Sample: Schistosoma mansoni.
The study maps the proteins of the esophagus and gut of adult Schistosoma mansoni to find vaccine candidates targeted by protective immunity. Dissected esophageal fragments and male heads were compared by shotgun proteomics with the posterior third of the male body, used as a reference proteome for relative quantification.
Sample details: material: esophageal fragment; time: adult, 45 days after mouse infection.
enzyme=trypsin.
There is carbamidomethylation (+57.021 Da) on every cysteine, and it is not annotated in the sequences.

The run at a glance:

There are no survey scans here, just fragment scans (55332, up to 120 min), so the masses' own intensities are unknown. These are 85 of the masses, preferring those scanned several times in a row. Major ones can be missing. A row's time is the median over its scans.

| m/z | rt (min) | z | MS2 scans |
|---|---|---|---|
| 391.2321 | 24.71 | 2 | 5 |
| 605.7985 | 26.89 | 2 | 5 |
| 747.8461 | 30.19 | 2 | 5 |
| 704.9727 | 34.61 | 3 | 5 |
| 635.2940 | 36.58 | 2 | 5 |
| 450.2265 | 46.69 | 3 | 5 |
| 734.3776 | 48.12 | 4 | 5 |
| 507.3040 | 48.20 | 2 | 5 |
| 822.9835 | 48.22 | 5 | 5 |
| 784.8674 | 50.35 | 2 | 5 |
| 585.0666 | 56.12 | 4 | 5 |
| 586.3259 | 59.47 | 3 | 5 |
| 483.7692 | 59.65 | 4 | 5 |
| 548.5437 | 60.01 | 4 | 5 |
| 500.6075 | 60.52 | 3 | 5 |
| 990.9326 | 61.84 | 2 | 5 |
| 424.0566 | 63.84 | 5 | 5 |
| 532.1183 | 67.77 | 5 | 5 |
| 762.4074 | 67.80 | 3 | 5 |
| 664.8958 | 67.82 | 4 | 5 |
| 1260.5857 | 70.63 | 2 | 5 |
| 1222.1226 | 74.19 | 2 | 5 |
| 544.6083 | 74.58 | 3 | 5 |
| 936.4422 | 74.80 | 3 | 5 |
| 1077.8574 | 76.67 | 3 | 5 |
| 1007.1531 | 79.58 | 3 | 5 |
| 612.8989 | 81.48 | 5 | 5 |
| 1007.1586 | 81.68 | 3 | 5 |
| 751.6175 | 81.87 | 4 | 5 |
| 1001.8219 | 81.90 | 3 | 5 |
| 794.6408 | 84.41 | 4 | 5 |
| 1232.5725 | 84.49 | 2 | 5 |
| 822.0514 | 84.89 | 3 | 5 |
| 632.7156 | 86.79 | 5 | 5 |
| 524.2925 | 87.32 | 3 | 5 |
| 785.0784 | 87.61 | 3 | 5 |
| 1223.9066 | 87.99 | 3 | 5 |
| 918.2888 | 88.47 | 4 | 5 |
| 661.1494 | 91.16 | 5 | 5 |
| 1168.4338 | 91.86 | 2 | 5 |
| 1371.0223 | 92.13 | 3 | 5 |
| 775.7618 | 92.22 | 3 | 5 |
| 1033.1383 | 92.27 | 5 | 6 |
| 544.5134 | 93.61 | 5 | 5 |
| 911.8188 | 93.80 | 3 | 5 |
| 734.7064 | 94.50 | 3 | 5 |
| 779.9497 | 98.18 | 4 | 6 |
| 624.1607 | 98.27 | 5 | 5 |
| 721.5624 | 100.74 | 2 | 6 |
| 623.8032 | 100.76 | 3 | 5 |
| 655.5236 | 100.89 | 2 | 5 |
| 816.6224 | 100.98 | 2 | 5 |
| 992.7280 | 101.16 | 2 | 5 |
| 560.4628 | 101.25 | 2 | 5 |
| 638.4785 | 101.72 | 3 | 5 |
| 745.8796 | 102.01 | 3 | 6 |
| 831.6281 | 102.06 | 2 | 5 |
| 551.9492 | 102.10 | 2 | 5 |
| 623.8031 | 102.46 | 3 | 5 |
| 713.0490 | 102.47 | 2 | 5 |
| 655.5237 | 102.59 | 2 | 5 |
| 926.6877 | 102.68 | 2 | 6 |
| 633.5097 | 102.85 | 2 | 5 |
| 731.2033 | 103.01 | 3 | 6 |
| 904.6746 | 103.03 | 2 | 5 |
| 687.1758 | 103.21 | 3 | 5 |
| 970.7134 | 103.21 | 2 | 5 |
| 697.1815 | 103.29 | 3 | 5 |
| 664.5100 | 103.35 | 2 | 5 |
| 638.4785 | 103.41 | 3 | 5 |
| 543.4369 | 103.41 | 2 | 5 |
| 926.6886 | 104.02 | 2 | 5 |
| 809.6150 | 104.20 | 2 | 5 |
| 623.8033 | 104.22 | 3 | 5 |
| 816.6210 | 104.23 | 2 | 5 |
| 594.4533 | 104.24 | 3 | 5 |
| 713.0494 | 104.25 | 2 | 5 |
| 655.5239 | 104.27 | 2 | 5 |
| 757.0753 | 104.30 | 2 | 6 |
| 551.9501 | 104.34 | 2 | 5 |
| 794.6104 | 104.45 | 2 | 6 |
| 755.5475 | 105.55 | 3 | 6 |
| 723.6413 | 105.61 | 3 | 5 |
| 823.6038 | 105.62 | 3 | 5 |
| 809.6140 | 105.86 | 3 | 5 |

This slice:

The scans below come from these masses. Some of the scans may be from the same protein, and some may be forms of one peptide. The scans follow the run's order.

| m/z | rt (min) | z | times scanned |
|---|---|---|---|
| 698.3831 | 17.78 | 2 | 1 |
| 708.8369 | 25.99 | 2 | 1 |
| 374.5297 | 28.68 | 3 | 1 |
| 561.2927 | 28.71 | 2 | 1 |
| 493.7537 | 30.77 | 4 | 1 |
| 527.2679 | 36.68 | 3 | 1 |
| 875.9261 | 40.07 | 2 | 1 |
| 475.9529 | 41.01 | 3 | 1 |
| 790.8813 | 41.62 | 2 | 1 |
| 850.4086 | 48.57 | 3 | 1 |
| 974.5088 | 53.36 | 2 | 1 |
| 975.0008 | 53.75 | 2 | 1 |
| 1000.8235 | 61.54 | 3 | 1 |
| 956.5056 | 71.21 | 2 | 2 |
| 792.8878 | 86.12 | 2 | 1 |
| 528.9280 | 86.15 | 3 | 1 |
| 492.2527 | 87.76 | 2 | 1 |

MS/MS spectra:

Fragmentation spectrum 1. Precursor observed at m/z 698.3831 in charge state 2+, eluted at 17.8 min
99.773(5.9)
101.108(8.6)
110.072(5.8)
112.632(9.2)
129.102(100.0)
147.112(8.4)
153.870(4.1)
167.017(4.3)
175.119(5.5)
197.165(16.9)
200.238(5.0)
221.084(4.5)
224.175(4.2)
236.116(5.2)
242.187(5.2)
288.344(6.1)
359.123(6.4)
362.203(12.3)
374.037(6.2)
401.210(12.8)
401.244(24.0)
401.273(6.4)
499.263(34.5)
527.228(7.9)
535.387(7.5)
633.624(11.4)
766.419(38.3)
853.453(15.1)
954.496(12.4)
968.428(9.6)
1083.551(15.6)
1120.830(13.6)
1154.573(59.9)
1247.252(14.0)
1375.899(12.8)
Match: KIAETSPAVHGGTK
Estimated confidence: secure
Competing matches: none
From: Tubulin polymerization-promoting protein (A0A3Q0KVG0)
Interpreted peaks: 129.10 y1-H2O, 1154.57 y12, 766.42 y8, 499.26 y5, 1083.55 y11, 853.45 y9, 954.50 y10, 362.20 y4, 101.11 a1, 147.11 y1, 110.07 immonium H, 242.19 b2, 224.18 b2-H2O

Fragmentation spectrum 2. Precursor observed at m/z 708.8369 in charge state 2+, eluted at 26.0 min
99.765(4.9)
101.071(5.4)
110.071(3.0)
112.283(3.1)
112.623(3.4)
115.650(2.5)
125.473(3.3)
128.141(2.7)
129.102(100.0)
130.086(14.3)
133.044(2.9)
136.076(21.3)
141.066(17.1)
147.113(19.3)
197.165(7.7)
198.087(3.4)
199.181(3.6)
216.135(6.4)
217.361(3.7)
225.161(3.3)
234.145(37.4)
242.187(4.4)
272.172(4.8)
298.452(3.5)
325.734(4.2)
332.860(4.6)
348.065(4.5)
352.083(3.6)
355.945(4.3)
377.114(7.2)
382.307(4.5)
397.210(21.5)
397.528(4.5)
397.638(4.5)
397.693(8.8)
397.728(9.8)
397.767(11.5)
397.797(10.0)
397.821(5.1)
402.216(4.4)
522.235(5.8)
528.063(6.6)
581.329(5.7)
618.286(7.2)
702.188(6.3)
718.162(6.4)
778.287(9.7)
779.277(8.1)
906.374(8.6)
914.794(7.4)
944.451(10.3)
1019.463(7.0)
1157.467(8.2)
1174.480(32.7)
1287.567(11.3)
Match: KICTDCQIYSK isolated at M+1
Estimated confidence: secure
Competing matches: none
From: Tubulin polymerization-promoting protein (A0A3Q0KVG0)
Interpreted peaks: 129.10 y1-H2O, 234.15 y2, 1174.48 y9, 397.21 y3, 136.08 immonium Y, 147.11 y1, 130.09 y1-NH3, 1287.57 y10, 906.37 b7, 1157.47 y9-NH3, 618.29 b5, 377.11 internal-CTD, 1019.46 b8, 216.14 y2-H2O, 101.07 immonium Q, 242.19 b2, 402.22 b3, 225.16 b2-NH3, 133.04 immonium C(cam)

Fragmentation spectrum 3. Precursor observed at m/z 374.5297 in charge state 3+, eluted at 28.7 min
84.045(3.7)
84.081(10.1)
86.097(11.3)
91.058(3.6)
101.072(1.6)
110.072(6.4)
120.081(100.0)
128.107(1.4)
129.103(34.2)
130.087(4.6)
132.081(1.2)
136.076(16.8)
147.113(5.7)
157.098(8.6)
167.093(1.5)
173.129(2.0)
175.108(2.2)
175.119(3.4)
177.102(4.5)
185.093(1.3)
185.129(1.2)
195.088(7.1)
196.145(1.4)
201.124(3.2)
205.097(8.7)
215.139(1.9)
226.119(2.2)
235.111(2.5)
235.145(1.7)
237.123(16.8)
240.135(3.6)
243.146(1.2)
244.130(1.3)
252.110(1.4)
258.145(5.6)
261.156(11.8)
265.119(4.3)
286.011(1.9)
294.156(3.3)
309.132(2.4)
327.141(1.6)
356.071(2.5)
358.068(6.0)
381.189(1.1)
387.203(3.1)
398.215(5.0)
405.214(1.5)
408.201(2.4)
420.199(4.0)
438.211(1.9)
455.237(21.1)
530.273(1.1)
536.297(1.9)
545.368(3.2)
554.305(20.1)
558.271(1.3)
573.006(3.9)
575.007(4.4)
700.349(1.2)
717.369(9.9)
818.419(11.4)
Match: FGVTYVGHNK
Estimated confidence: secure
Competing matches: none
From: Putative mitochondrial import receptor subunit tom40 (G4VRE1)
Interpreted peaks: 120.08 immonium F, 129.10 y1-H2O, 455.24 y4, 554.31 y5, 136.08 immonium Y, 237.12 internal-TY-CO, 261.16 y2, 818.42 y7, 84.08 immonium K-NH3, 717.37 y6, 205.10 b2, 157.10 internal-GV, 195.09 internal-GH, 110.07 immonium H, 147.11 y1, 258.15 internal-GVT, 398.22 y3, 130.09 y1-NH3, 177.10 a2, 265.12 internal-TY, 240.14 internal-GVT-H2O, 294.16 internal-VGH, 201.12 internal-VT, 387.20 b4-H2O, 408.20 internal-VGHN, 309.13 internal-GHN, 173.13 internal-VT-CO, 438.21 y4-NH3, 167.09 internal-GH-CO, 405.21 b4, 252.11 internal-HN, 244.13 y2-NH3, 700.35 y6-NH3, 243.15 y2-H2O, 381.19 y3-NH3

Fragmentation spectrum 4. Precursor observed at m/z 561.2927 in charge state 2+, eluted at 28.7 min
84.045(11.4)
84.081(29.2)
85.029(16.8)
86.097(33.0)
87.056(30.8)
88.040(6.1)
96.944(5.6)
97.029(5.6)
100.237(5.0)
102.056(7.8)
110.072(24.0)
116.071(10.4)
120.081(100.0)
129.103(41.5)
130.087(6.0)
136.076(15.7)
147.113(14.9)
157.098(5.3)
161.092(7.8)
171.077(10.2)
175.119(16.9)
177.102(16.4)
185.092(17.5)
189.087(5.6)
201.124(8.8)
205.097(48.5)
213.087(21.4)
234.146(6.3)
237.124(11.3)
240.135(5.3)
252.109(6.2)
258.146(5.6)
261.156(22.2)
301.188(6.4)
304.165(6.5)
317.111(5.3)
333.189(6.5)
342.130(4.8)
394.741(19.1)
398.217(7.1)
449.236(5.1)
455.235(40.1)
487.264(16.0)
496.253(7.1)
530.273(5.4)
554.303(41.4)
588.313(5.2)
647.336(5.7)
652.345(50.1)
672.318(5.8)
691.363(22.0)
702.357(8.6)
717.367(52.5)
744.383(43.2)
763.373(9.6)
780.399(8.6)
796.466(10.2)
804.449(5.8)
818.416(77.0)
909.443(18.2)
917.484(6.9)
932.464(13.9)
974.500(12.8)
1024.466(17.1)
The same neutral mass as scan 3, in a different charge state and at about the same time. Recurring here: that scan's b2, y1, y2, y3, y4, y5, y6 and y7.
Match: FGVTYVGHNK
Estimated confidence: secure
Competing matches: none
From: Putative mitochondrial import receptor subunit tom40 (G4VRE1)
Interpreted peaks: 120.08 immonium F, 818.42 y7, 717.37 y6, 205.10 b2, 129.10 y1-H2O, 554.30 y5, 455.24 y4, 87.06 immonium N, 84.08 immonium K-NH3, 110.07 immonium H, 261.16 y2, 177.10 a2, 136.08 immonium Y, 147.11 y1, 974.50 y9, 201.12 internal-VT, 398.22 y3, 917.48 y8, 304.17 b3, 252.11 internal-HN, 130.09 y1-NH3, 258.15 internal-GVT, 157.10 internal-GV, 240.14 internal-GVT-H2O

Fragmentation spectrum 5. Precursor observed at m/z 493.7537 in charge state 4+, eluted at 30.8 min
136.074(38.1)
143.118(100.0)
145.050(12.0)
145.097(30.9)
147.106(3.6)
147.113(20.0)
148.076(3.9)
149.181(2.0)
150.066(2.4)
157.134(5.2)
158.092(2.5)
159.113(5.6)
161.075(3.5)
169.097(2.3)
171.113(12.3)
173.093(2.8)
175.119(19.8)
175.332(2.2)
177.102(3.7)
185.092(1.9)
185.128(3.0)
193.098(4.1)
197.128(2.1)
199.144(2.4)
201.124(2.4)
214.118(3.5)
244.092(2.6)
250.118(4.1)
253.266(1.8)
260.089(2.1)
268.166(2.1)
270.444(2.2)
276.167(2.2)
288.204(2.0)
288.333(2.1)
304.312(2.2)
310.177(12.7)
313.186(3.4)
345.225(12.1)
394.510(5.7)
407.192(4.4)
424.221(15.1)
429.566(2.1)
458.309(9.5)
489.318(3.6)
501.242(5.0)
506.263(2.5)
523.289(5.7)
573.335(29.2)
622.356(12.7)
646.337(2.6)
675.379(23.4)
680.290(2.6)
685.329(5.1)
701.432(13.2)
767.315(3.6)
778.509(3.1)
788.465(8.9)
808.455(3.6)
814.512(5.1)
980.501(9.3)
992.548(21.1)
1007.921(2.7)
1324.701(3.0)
Match: GLGGETRPSHGDSVVVNYK
Estimated confidence: probable
Competing matches: none
From: peptidylprolyl isomerase (A0A3Q0KES4)
Interpreted peaks: 143.12 a2, 136.07 immonium Y, 147.11 y1, 424.22 y3, 622.36 y5, 310.18 y2, 171.11 b2, 980.50 y9, 523.29 y4, 407.19 y3-NH3, 808.46 y7, 214.12 internal-VN, 313.19 internal-VVN, 244.09 internal-GGE, 506.26 y4-NH3, 199.14 internal-VV, 260.09 internal-GDS, 185.09 internal-PS

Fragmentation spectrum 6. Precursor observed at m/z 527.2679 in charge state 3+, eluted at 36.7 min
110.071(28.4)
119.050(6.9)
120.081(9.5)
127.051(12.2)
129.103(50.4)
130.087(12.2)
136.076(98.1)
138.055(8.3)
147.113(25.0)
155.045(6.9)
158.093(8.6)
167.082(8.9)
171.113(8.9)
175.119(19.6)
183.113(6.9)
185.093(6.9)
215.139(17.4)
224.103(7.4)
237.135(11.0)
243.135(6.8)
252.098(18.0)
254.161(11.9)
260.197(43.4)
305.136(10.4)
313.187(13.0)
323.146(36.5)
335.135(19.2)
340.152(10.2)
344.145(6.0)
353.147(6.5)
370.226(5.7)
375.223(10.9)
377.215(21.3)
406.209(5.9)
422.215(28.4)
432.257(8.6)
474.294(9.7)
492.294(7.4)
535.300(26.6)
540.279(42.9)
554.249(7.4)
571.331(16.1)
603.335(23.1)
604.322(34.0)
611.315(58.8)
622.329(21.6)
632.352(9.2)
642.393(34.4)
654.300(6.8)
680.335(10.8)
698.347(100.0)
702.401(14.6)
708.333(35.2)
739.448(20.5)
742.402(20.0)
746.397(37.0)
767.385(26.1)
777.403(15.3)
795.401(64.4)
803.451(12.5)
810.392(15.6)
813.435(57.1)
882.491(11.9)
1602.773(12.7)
Match: NAHVLSYPSAYTTR
Estimated confidence: secure
Competing matches: none
From: bis(5'-adenosyl)-triphosphatase (A0A3Q0KKA9)
Interpreted peaks: 698.35 y6, 136.08 immonium Y, 795.40 y7, 611.32 y5, 540.28 y4, 323.15 b3, 604.32 b6-H2O, 110.07 immonium H, 422.22 b4, 535.30 b5, 767.39 b7-H2O, 622.33 b6, 377.22 y3, 175.12 y1, 237.14 internal-HV, 680.34 y6-H2O, 305.14 b3-H2O, 167.08 internal-PS-H2O, 158.09 a2, 185.09 internal-PS

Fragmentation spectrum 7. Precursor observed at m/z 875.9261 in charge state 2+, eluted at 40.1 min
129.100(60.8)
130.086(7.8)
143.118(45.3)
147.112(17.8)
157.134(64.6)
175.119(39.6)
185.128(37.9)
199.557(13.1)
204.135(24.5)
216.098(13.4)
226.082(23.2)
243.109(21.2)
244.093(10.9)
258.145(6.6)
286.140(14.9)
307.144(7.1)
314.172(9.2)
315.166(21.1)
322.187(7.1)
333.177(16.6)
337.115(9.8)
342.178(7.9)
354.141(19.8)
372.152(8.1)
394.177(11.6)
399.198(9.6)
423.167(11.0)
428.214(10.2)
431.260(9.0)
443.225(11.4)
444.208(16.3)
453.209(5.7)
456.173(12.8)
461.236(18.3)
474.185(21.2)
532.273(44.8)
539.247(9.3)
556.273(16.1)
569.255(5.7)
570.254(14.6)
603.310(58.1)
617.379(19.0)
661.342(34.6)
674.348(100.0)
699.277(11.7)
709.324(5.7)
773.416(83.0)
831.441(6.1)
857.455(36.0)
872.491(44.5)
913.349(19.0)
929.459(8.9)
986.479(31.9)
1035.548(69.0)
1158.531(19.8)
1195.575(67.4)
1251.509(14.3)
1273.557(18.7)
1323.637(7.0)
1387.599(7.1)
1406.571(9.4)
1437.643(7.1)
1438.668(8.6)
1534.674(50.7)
Match: AIENQCYVVAAAQEGK
Estimated confidence: secure
Competing matches: none
From: bis(5'-adenosyl)-triphosphatase (A0A3Q0KKA9)
Interpreted peaks: 674.35 y7, 773.42 y8, 1035.55 y10, 1195.58 y11, 157.13 a2, 603.31 y6, 532.27 y5, 872.49 y9, 185.13 b2, 204.14 y2, 226.08 internal-EN-H2O, 243.11 internal-NQ, 315.17 y3-H2O, 354.14 internal-ENQ-H2O, 461.24 y4, 147.11 y1, 333.18 y3, 444.21 y4-NH3, 556.27 b5, 216.10 internal-EN-CO, 699.28 b6-NH3, 443.23 y4-H2O, 423.17 internal-CYV, 244.09 internal-EN, 428.21 b4, 539.25 b5-NH3, 314.17 b3, 372.15 internal-ENQ, 342.18 internal-AAAQ, 130.09 y1-NH3, 1323.64 y12

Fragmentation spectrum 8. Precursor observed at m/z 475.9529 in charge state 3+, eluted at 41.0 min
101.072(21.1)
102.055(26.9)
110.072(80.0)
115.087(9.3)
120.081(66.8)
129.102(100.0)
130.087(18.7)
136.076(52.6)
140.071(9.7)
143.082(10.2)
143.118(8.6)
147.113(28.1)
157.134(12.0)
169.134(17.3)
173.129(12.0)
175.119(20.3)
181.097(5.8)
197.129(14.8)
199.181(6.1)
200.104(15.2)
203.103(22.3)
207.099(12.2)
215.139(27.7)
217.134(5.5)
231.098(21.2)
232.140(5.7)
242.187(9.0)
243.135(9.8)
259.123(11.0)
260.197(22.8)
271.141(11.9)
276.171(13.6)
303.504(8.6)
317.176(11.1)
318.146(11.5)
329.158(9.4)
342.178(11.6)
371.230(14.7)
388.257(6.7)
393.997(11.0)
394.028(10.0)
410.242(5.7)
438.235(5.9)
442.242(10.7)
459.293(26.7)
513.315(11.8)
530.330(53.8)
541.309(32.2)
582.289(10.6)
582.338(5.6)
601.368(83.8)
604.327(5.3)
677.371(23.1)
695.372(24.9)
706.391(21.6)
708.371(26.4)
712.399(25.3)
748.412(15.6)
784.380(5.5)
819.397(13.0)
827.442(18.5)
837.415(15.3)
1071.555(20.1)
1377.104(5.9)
Match: LKLENNLAAAQLK
Estimated confidence: secure
Competing matches: none
From: peptidylprolyl isomerase (A0A3Q0KES4)
Interpreted peaks: 129.10 y1-H2O, 601.37 y6, 530.33 y5, 147.11 y1, 102.06 immonium E, 459.29 y4, 712.40 b6, 695.37 b6-NH3, 260.20 y2, 101.07 immonium Q, 130.09 y1-NH3, 169.13 b3-H2O²⁺, 371.23 y3-NH3, 271.14 internal-AAQ, 342.18 internal-NNL, 242.19 b2, 388.26 y3

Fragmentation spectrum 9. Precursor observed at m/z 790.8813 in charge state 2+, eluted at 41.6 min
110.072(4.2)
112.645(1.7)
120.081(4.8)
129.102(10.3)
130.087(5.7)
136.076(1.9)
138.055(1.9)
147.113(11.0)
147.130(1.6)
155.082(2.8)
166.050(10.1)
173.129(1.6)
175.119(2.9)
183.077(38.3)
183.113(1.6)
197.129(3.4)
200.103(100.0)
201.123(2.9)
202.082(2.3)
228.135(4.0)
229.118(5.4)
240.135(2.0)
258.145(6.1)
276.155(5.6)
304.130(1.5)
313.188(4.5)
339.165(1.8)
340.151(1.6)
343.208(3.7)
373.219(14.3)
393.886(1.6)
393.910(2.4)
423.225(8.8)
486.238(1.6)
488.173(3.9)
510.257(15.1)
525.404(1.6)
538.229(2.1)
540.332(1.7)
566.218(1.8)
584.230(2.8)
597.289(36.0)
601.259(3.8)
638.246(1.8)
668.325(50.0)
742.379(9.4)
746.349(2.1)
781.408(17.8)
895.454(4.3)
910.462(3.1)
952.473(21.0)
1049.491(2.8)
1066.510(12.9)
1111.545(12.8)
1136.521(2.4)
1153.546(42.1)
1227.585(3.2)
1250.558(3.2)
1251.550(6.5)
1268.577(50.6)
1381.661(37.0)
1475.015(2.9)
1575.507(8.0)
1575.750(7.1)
Match: AQIDSNGNIASSFEK
Estimated confidence: secure
Competing matches: none
From: Putative mitochondrial import receptor subunit tom40 (G4VRE1)
Interpreted peaks: 200.10 b2, 1268.58 y12, 668.33 y6, 1153.55 y11, 183.08 b2-NH3, 1381.66 y13, 597.29 y5, 952.47 y9, 781.41 y7, 510.26 y4, 1066.51 y10, 147.11 y1, 129.10 y1-H2O, 423.23 y3, 1251.55 y12-NH3, 258.15 y2-H2O, 130.09 y1-NH3, 276.16 y2, 229.12 internal-ID, 120.08 immonium F, 313.19 b3, 895.45 y8, 228.14 internal-NI, 1250.56 y12-H2O, 201.12 internal-ID-CO, 1049.49 y10-NH3, 1136.52 y11-NH3, 202.08 internal-SN

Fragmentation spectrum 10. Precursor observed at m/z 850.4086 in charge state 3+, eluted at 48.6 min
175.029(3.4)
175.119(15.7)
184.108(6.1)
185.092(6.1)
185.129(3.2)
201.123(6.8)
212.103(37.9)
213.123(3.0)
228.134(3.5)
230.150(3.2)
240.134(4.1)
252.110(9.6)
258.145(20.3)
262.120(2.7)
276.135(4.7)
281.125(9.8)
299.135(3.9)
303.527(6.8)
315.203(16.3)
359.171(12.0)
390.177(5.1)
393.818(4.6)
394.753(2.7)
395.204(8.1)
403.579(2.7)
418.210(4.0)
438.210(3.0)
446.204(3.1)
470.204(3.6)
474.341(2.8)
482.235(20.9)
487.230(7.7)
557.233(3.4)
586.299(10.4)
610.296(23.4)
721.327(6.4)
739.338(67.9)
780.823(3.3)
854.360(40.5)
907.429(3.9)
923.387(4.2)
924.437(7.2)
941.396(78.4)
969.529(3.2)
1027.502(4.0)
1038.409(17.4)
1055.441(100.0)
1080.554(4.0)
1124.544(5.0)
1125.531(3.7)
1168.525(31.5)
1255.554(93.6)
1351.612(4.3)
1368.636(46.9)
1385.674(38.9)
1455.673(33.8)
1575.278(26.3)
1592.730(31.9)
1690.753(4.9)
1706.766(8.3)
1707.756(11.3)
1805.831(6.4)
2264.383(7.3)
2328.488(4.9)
Match: GLSPNFQVNHSLSLNSDEQSGYR
Estimated confidence: secure
Competing matches: none
From: Putative mitochondrial import receptor subunit tom40 (G4VRE1)
Interpreted peaks: 1055.44 y9, 1255.55 y11, 941.40 y8, 739.34 y6, 1368.64 y12, 854.36 y7, 212.10 internal-PN, 1455.67 y13, 1592.73 y14, 1168.53 y10, 610.30 y5, 482.24 y4, 258.15 b3, 1038.41 y9-NH3, 175.12 y1, 359.17 internal-PNF, 1707.76 y15 13C, 586.30 internal-PNFQV, 281.13 internal-SPN-H2O, 252.11 internal-NH, 1706.77 y15, 395.20 y3, 487.23 internal-PNFQ, 201.12 internal-LS, 721.33 y6-H2O, 1805.83 y16, 185.09 internal-SP, 184.11 internal-PN-CO, 390.18 internal-NFQ, 276.14 internal-FQ, 1351.61 y12-NH3, 923.39 y8-H2O, 240.13 b3-H2O, 299.14 internal-SPN, 228.13 internal-QV, 230.15 a3, 446.20 internal-SPNF, 438.21 internal-VNHS, 262.12 internal-NF

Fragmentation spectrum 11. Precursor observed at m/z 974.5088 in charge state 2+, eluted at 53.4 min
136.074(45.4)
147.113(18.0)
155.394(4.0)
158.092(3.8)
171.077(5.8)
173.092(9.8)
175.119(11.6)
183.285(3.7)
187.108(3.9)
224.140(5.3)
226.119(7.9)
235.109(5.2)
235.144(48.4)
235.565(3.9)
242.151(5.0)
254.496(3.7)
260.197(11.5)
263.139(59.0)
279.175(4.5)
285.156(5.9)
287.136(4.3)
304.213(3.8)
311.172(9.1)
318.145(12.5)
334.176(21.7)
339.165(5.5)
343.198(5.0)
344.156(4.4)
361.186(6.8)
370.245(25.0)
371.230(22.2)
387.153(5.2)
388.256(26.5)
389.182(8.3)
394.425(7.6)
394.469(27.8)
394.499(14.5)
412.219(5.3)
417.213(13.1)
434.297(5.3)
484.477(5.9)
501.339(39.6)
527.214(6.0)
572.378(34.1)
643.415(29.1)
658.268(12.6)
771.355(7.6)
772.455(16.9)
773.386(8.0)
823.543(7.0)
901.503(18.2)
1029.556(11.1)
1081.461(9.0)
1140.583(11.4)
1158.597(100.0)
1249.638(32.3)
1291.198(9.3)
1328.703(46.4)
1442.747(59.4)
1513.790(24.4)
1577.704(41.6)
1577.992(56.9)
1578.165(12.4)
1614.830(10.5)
Match: VYATANGIEQEEAAIQLK
Estimated confidence: secure
Competing matches: none
From: Tubulin polymerization-promoting protein (A0A3Q0KVG0)
Interpreted peaks: 1158.60 y10, 1442.75 y13, 263.14 b2, 235.14 a2, 1328.70 y12, 136.07 immonium Y, 501.34 y4, 572.38 y5, 643.42 y6, 388.26 y3, 370.25 y3-H2O, 1513.79 y14, 371.23 y3-NH3, 334.18 b3, 901.50 y8, 147.11 y1, 772.46 y7, 417.21 b4-H2O, 260.20 y2, 1140.58 y10-H2O, 1029.56 y9, 1614.83 y15, 173.09 internal-AT, 773.39 b8-NH3, 285.16 internal-NGI, 235.11 internal-YA, 387.15 internal-EQE, 242.15 internal-IQ, 344.16 internal-TANG, 287.14 internal-TAN

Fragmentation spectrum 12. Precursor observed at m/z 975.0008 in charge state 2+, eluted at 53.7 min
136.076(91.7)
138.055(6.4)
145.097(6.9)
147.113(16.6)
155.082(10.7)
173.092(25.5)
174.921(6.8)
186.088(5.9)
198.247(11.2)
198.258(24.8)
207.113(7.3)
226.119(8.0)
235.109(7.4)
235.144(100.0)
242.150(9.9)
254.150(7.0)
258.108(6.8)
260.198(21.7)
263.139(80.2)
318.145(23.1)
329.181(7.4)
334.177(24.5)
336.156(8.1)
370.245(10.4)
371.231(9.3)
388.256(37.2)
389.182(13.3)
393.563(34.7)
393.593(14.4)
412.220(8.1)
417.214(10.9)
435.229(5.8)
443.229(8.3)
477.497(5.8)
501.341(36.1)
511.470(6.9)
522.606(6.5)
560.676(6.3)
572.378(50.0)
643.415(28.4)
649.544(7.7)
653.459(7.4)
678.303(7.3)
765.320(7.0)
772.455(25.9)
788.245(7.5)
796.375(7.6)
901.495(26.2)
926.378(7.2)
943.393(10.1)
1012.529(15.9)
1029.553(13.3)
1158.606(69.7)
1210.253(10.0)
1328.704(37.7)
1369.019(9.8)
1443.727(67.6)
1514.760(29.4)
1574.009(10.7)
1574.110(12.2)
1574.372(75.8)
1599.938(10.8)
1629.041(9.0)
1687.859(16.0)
Against scan 11, this peptide measures about 0.98 Da heavier. The peaks in common include scan 11's y4, y5, y6, y7, y8, y9, y10 and y12. Moved by the same mass: scan 11's y13 to 1443.73, y14 to 1514.76.
Match: VYATAN[Deamidated]GIEQEEAAIQLK
Estimated confidence: secure
Competing matches: none
From: Tubulin polymerization-promoting protein (A0A3Q0KVG0)
Interpreted peaks: 235.14 a2, 136.08 immonium Y, 263.14 b2, 1158.61 y10, 1443.73 y13, 572.38 y5, 1328.70 y12, 388.26 y3, 501.34 y4, 1514.76 y14, 643.42 y6, 901.50 y8, 772.46 y7, 173.09 internal-AT, 334.18 b3, 318.15 internal-YAT-H2O, 260.20 y2, 147.11 y1, 1012.53 y9-NH3, 1029.55 y9, 417.21 b4-H2O, 155.08 internal-AT-H2O, 370.25 y3-H2O, 242.15 internal-IQ, 371.23 y3-NH3, 336.16 internal-YAT, 235.11 internal-YA, 678.30 b7, 207.11 internal-YA-CO, 145.10 internal-AT-CO, 258.11 internal-EQ, 435.23 b4

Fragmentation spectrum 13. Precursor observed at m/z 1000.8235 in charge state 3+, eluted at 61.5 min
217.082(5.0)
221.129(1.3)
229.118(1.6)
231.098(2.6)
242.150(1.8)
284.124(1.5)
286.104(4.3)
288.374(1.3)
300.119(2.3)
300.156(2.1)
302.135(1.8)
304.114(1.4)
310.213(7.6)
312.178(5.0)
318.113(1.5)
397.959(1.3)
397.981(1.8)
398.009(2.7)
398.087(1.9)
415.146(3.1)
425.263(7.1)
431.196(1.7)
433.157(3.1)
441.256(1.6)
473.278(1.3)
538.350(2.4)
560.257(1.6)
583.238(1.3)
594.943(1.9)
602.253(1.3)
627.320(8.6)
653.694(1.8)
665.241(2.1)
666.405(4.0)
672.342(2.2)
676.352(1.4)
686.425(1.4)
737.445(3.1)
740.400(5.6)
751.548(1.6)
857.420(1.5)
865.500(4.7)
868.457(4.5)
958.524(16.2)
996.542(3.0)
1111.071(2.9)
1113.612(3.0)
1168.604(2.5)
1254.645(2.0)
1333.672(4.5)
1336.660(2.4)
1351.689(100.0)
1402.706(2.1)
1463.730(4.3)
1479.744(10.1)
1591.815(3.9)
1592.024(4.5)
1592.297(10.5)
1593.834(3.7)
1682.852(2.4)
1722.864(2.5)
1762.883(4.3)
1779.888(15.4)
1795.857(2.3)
Match: VSDTESYPVLMGELQPSGNMQAQIIHR
Estimated confidence: probable
Competing matches: none
From: Putative mitochondrial import receptor subunit tom40 (G4VRE1)
Interpreted peaks: 1351.69 y12, 1479.74 y13, 627.32 internal-PVLMGE, 310.21 internal-PVL, 425.26 y3, 312.18 y2, 217.08 internal-DT, 865.50 y7, 1333.67 y12-H2O, 286.10 internal-SDT-H2O, 666.41 y5, 433.16 internal-SDTE, 737.45 y6, 996.54 y8, 231.10 internal-TE, 538.35 y4, 300.16 internal-GEL, 1254.65 y11, 302.14 b3, 242.15 internal-LQ, 431.20 internal-LMGE, 441.26 internal-PVLM, 284.12 b3-H2O, 318.11 internal-MGE, 304.11 internal-SDT, 676.35 y12²⁺, 473.28 internal-YPVL

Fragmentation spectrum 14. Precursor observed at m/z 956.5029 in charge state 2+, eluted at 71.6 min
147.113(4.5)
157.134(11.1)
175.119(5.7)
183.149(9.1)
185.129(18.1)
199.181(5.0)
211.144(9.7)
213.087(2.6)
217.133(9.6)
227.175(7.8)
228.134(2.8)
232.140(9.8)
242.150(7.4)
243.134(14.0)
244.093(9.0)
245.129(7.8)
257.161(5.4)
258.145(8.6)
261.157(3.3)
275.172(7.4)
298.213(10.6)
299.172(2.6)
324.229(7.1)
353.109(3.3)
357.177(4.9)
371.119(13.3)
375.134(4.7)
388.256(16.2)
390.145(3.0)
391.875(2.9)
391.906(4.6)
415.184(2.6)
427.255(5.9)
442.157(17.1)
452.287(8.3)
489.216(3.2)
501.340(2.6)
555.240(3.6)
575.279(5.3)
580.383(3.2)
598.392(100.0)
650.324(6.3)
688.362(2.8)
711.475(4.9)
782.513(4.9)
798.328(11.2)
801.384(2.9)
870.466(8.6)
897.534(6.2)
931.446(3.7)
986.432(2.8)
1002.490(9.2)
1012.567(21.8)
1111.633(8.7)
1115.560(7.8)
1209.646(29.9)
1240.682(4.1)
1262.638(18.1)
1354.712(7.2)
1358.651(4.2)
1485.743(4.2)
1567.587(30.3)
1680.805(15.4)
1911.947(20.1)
Match: ALLEMNEVDDAIPILQK
Estimated confidence: probable
Competing matches: none
From: peptidylprolyl isomerase (A0A3Q0KES4)
Interpreted peaks: 598.39 y5, 1012.57 y9, 185.13 b2, 388.26 y3, 243.13 internal-LE, 157.13 a2, 298.21 b3, 211.14 internal-IP, 183.15 internal-IP-CO, 244.09 internal-NE, 1111.63 y10, 258.15 y2-NH3, 452.29 internal-PILQ, 227.18 internal-LL, 242.15 internal-LQ, 275.17 y2, 1354.71 y12, 324.23 internal-IPI, 897.53 y8, 427.26 b4, 257.16 y2-H2O, 199.18 internal-LL-CO, 782.51 y7, 711.48 y6, 375.13 internal-EMN, 147.11 y1, 1240.68 y11, 801.38 b7, 501.34 y4, 415.18 internal-DDAI

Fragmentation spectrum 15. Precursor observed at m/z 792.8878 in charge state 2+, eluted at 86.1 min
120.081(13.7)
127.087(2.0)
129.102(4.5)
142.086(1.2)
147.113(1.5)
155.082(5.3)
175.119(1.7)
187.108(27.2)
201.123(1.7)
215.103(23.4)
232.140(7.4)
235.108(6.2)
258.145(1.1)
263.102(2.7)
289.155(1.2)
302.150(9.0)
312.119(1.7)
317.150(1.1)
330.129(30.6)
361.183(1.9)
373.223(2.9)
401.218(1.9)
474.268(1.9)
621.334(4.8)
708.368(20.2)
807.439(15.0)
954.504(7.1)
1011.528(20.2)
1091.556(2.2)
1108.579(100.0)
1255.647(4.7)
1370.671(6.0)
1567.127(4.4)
Match: DVDFPGFVSFLEGR
Estimated confidence: secure
Competing matches: none
From: Tubulin polymerization-promoting protein (A0A3Q0KVG0)
Interpreted peaks: 1108.58 y10, 330.13 b3, 187.11 a2, 215.10 b2, 708.37 y6, 1011.53 y9, 807.44 y7, 120.08 immonium F, 302.15 internal-FPG, 232.14 y2, 954.50 y8, 235.11 internal-SF, 1370.67 y12, 155.08 internal-PG, 621.33 y5, 1255.65 y11, 263.10 internal-DF, 1091.56 y10-NH3, 127.09 internal-PG-CO, 474.27 y4, 401.22 internal-PGFV, 361.18 y3, 175.12 y1, 312.12 b3-H2O

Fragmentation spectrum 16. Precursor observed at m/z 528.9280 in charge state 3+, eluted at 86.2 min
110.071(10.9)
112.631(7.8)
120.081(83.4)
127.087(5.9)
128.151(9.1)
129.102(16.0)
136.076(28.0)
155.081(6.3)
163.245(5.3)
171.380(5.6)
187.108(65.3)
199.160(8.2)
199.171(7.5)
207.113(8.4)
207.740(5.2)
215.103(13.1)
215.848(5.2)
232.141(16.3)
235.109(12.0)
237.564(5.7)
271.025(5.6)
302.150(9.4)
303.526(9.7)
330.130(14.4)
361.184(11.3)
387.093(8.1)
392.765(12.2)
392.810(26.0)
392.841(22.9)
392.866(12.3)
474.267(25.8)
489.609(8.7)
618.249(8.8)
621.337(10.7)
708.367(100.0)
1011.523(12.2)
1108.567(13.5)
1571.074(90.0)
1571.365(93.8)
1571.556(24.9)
The same neutral mass as scan 15, in a different charge state and at about the same time. Shared peaks include scan 15's b2, b3, y2, y3, y4, y5, y6 and y9.
Match: DVDFPGFVSFLEGR
Estimated confidence: secure
Competing matches: none
From: Tubulin polymerization-promoting protein (A0A3Q0KVG0)
Interpreted peaks: 708.37 y6, 120.08 immonium F, 187.11 a2, 474.27 y4, 232.14 y2, 330.13 b3, 215.10 b2, 1011.52 y9, 235.11 internal-SF, 361.18 y3, 621.34 y5, 302.15 internal-FPG, 207.11 internal-SF-CO, 155.08 internal-PG, 127.09 internal-PG-CO

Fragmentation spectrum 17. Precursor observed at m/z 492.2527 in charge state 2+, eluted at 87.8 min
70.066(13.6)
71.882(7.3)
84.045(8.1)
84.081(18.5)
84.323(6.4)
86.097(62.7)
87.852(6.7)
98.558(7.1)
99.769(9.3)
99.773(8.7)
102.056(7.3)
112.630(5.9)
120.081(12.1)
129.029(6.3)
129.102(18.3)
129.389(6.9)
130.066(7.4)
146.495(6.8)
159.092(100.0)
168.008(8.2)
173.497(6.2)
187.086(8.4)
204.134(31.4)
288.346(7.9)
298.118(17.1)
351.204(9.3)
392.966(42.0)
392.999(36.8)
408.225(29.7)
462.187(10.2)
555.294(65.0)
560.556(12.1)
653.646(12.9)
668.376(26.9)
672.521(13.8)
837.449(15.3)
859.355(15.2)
Match: [Acetyl]-SWLFGFGK
Estimated confidence: secure
Competing matches: none
From: Putative ATPase (A0A3Q0KS56)
Interpreted peaks: 159.09 immonium W, 555.29 y5, 86.10 immonium L/I, 204.13 y2, 408.23 y4, 668.38 y6, 84.08 immonium K-NH3, 129.10 y1-H2O, 298.12 b2-H2O, 120.08 immonium F, 351.20 y3, 102.06 a1

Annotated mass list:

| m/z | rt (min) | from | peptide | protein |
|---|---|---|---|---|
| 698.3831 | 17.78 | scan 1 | KIAETSPAVHGGTK | Tubulin polymerization-promoting protein (A0A3Q0KVG0) |
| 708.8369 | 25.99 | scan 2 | KICTDCQIYSK isolated at M+1 | Tubulin polymerization-promoting protein (A0A3Q0KVG0) |
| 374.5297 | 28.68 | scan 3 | FGVTYVGHNK | Putative mitochondrial import receptor subunit tom40 (G4VRE1) |
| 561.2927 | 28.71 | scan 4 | FGVTYVGHNK | Putative mitochondrial import receptor subunit tom40 (G4VRE1) |
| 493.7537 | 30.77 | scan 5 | GLGGETRPSHGDSVVVNYK | peptidylprolyl isomerase (A0A3Q0KES4) |
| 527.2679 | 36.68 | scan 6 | NAHVLSYPSAYTTR | bis(5'-adenosyl)-triphosphatase (A0A3Q0KKA9) |
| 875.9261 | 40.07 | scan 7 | AIENQCYVVAAAQEGK | bis(5'-adenosyl)-triphosphatase (A0A3Q0KKA9) |
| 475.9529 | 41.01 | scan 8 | LKLENNLAAAQLK | peptidylprolyl isomerase (A0A3Q0KES4) |
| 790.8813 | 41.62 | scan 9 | AQIDSNGNIASSFEK | Putative mitochondrial import receptor subunit tom40 (G4VRE1) |
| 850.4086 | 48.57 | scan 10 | GLSPNFQVNHSLSLNSDEQSGYR | Putative mitochondrial import receptor subunit tom40 (G4VRE1) |
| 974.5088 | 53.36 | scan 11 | VYATANGIEQEEAAIQLK | Tubulin polymerization-promoting protein (A0A3Q0KVG0) |
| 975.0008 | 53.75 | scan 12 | VYATAN[Deamidated]GIEQEEAAIQLK | Tubulin polymerization-promoting protein (A0A3Q0KVG0) |
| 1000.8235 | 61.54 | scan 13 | VSDTESYPVLMGELQPSGNMQAQIIHR | Putative mitochondrial import receptor subunit tom40 (G4VRE1) |
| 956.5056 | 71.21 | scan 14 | ALLEMNEVDDAIPILQK | peptidylprolyl isomerase (A0A3Q0KES4) |
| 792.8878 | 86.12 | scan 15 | DVDFPGFVSFLEGR | Tubulin polymerization-promoting protein (A0A3Q0KVG0) |
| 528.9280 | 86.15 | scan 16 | DVDFPGFVSFLEGR | Tubulin polymerization-promoting protein (A0A3Q0KVG0) |
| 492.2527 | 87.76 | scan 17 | [Acetyl]-SWLFGFGK | Putative ATPase (A0A3Q0KS56) |

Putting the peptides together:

- Scans 1, 2, 11, 12, 15 and 16: 4 peptides of Tubulin polymerization-promoting protein (A0A3Q0KVG0). These scans cover residues 31-41, 62-75, 79-96 and 98-111 of its 165 residues.
- Scans 3, 4, 9, 10 and 13: 4 peptides of Putative mitochondrial import receptor subunit tom40 (G4VRE1). These scans cover residues 60-119 and 273-287 of its 318 residues.
- Scans 5, 8 and 14: 3 peptides of peptidylprolyl isomerase (A0A3Q0KES4). These scans cover residues 72-90, 243-255 and 286-302 of its 394 residues.
- Scans 6 and 7: 2 peptides of bis(5'-adenosyl)-triphosphatase (A0A3Q0KKA9). These scans cover residues 213-226 and 241-256 of its 489 residues.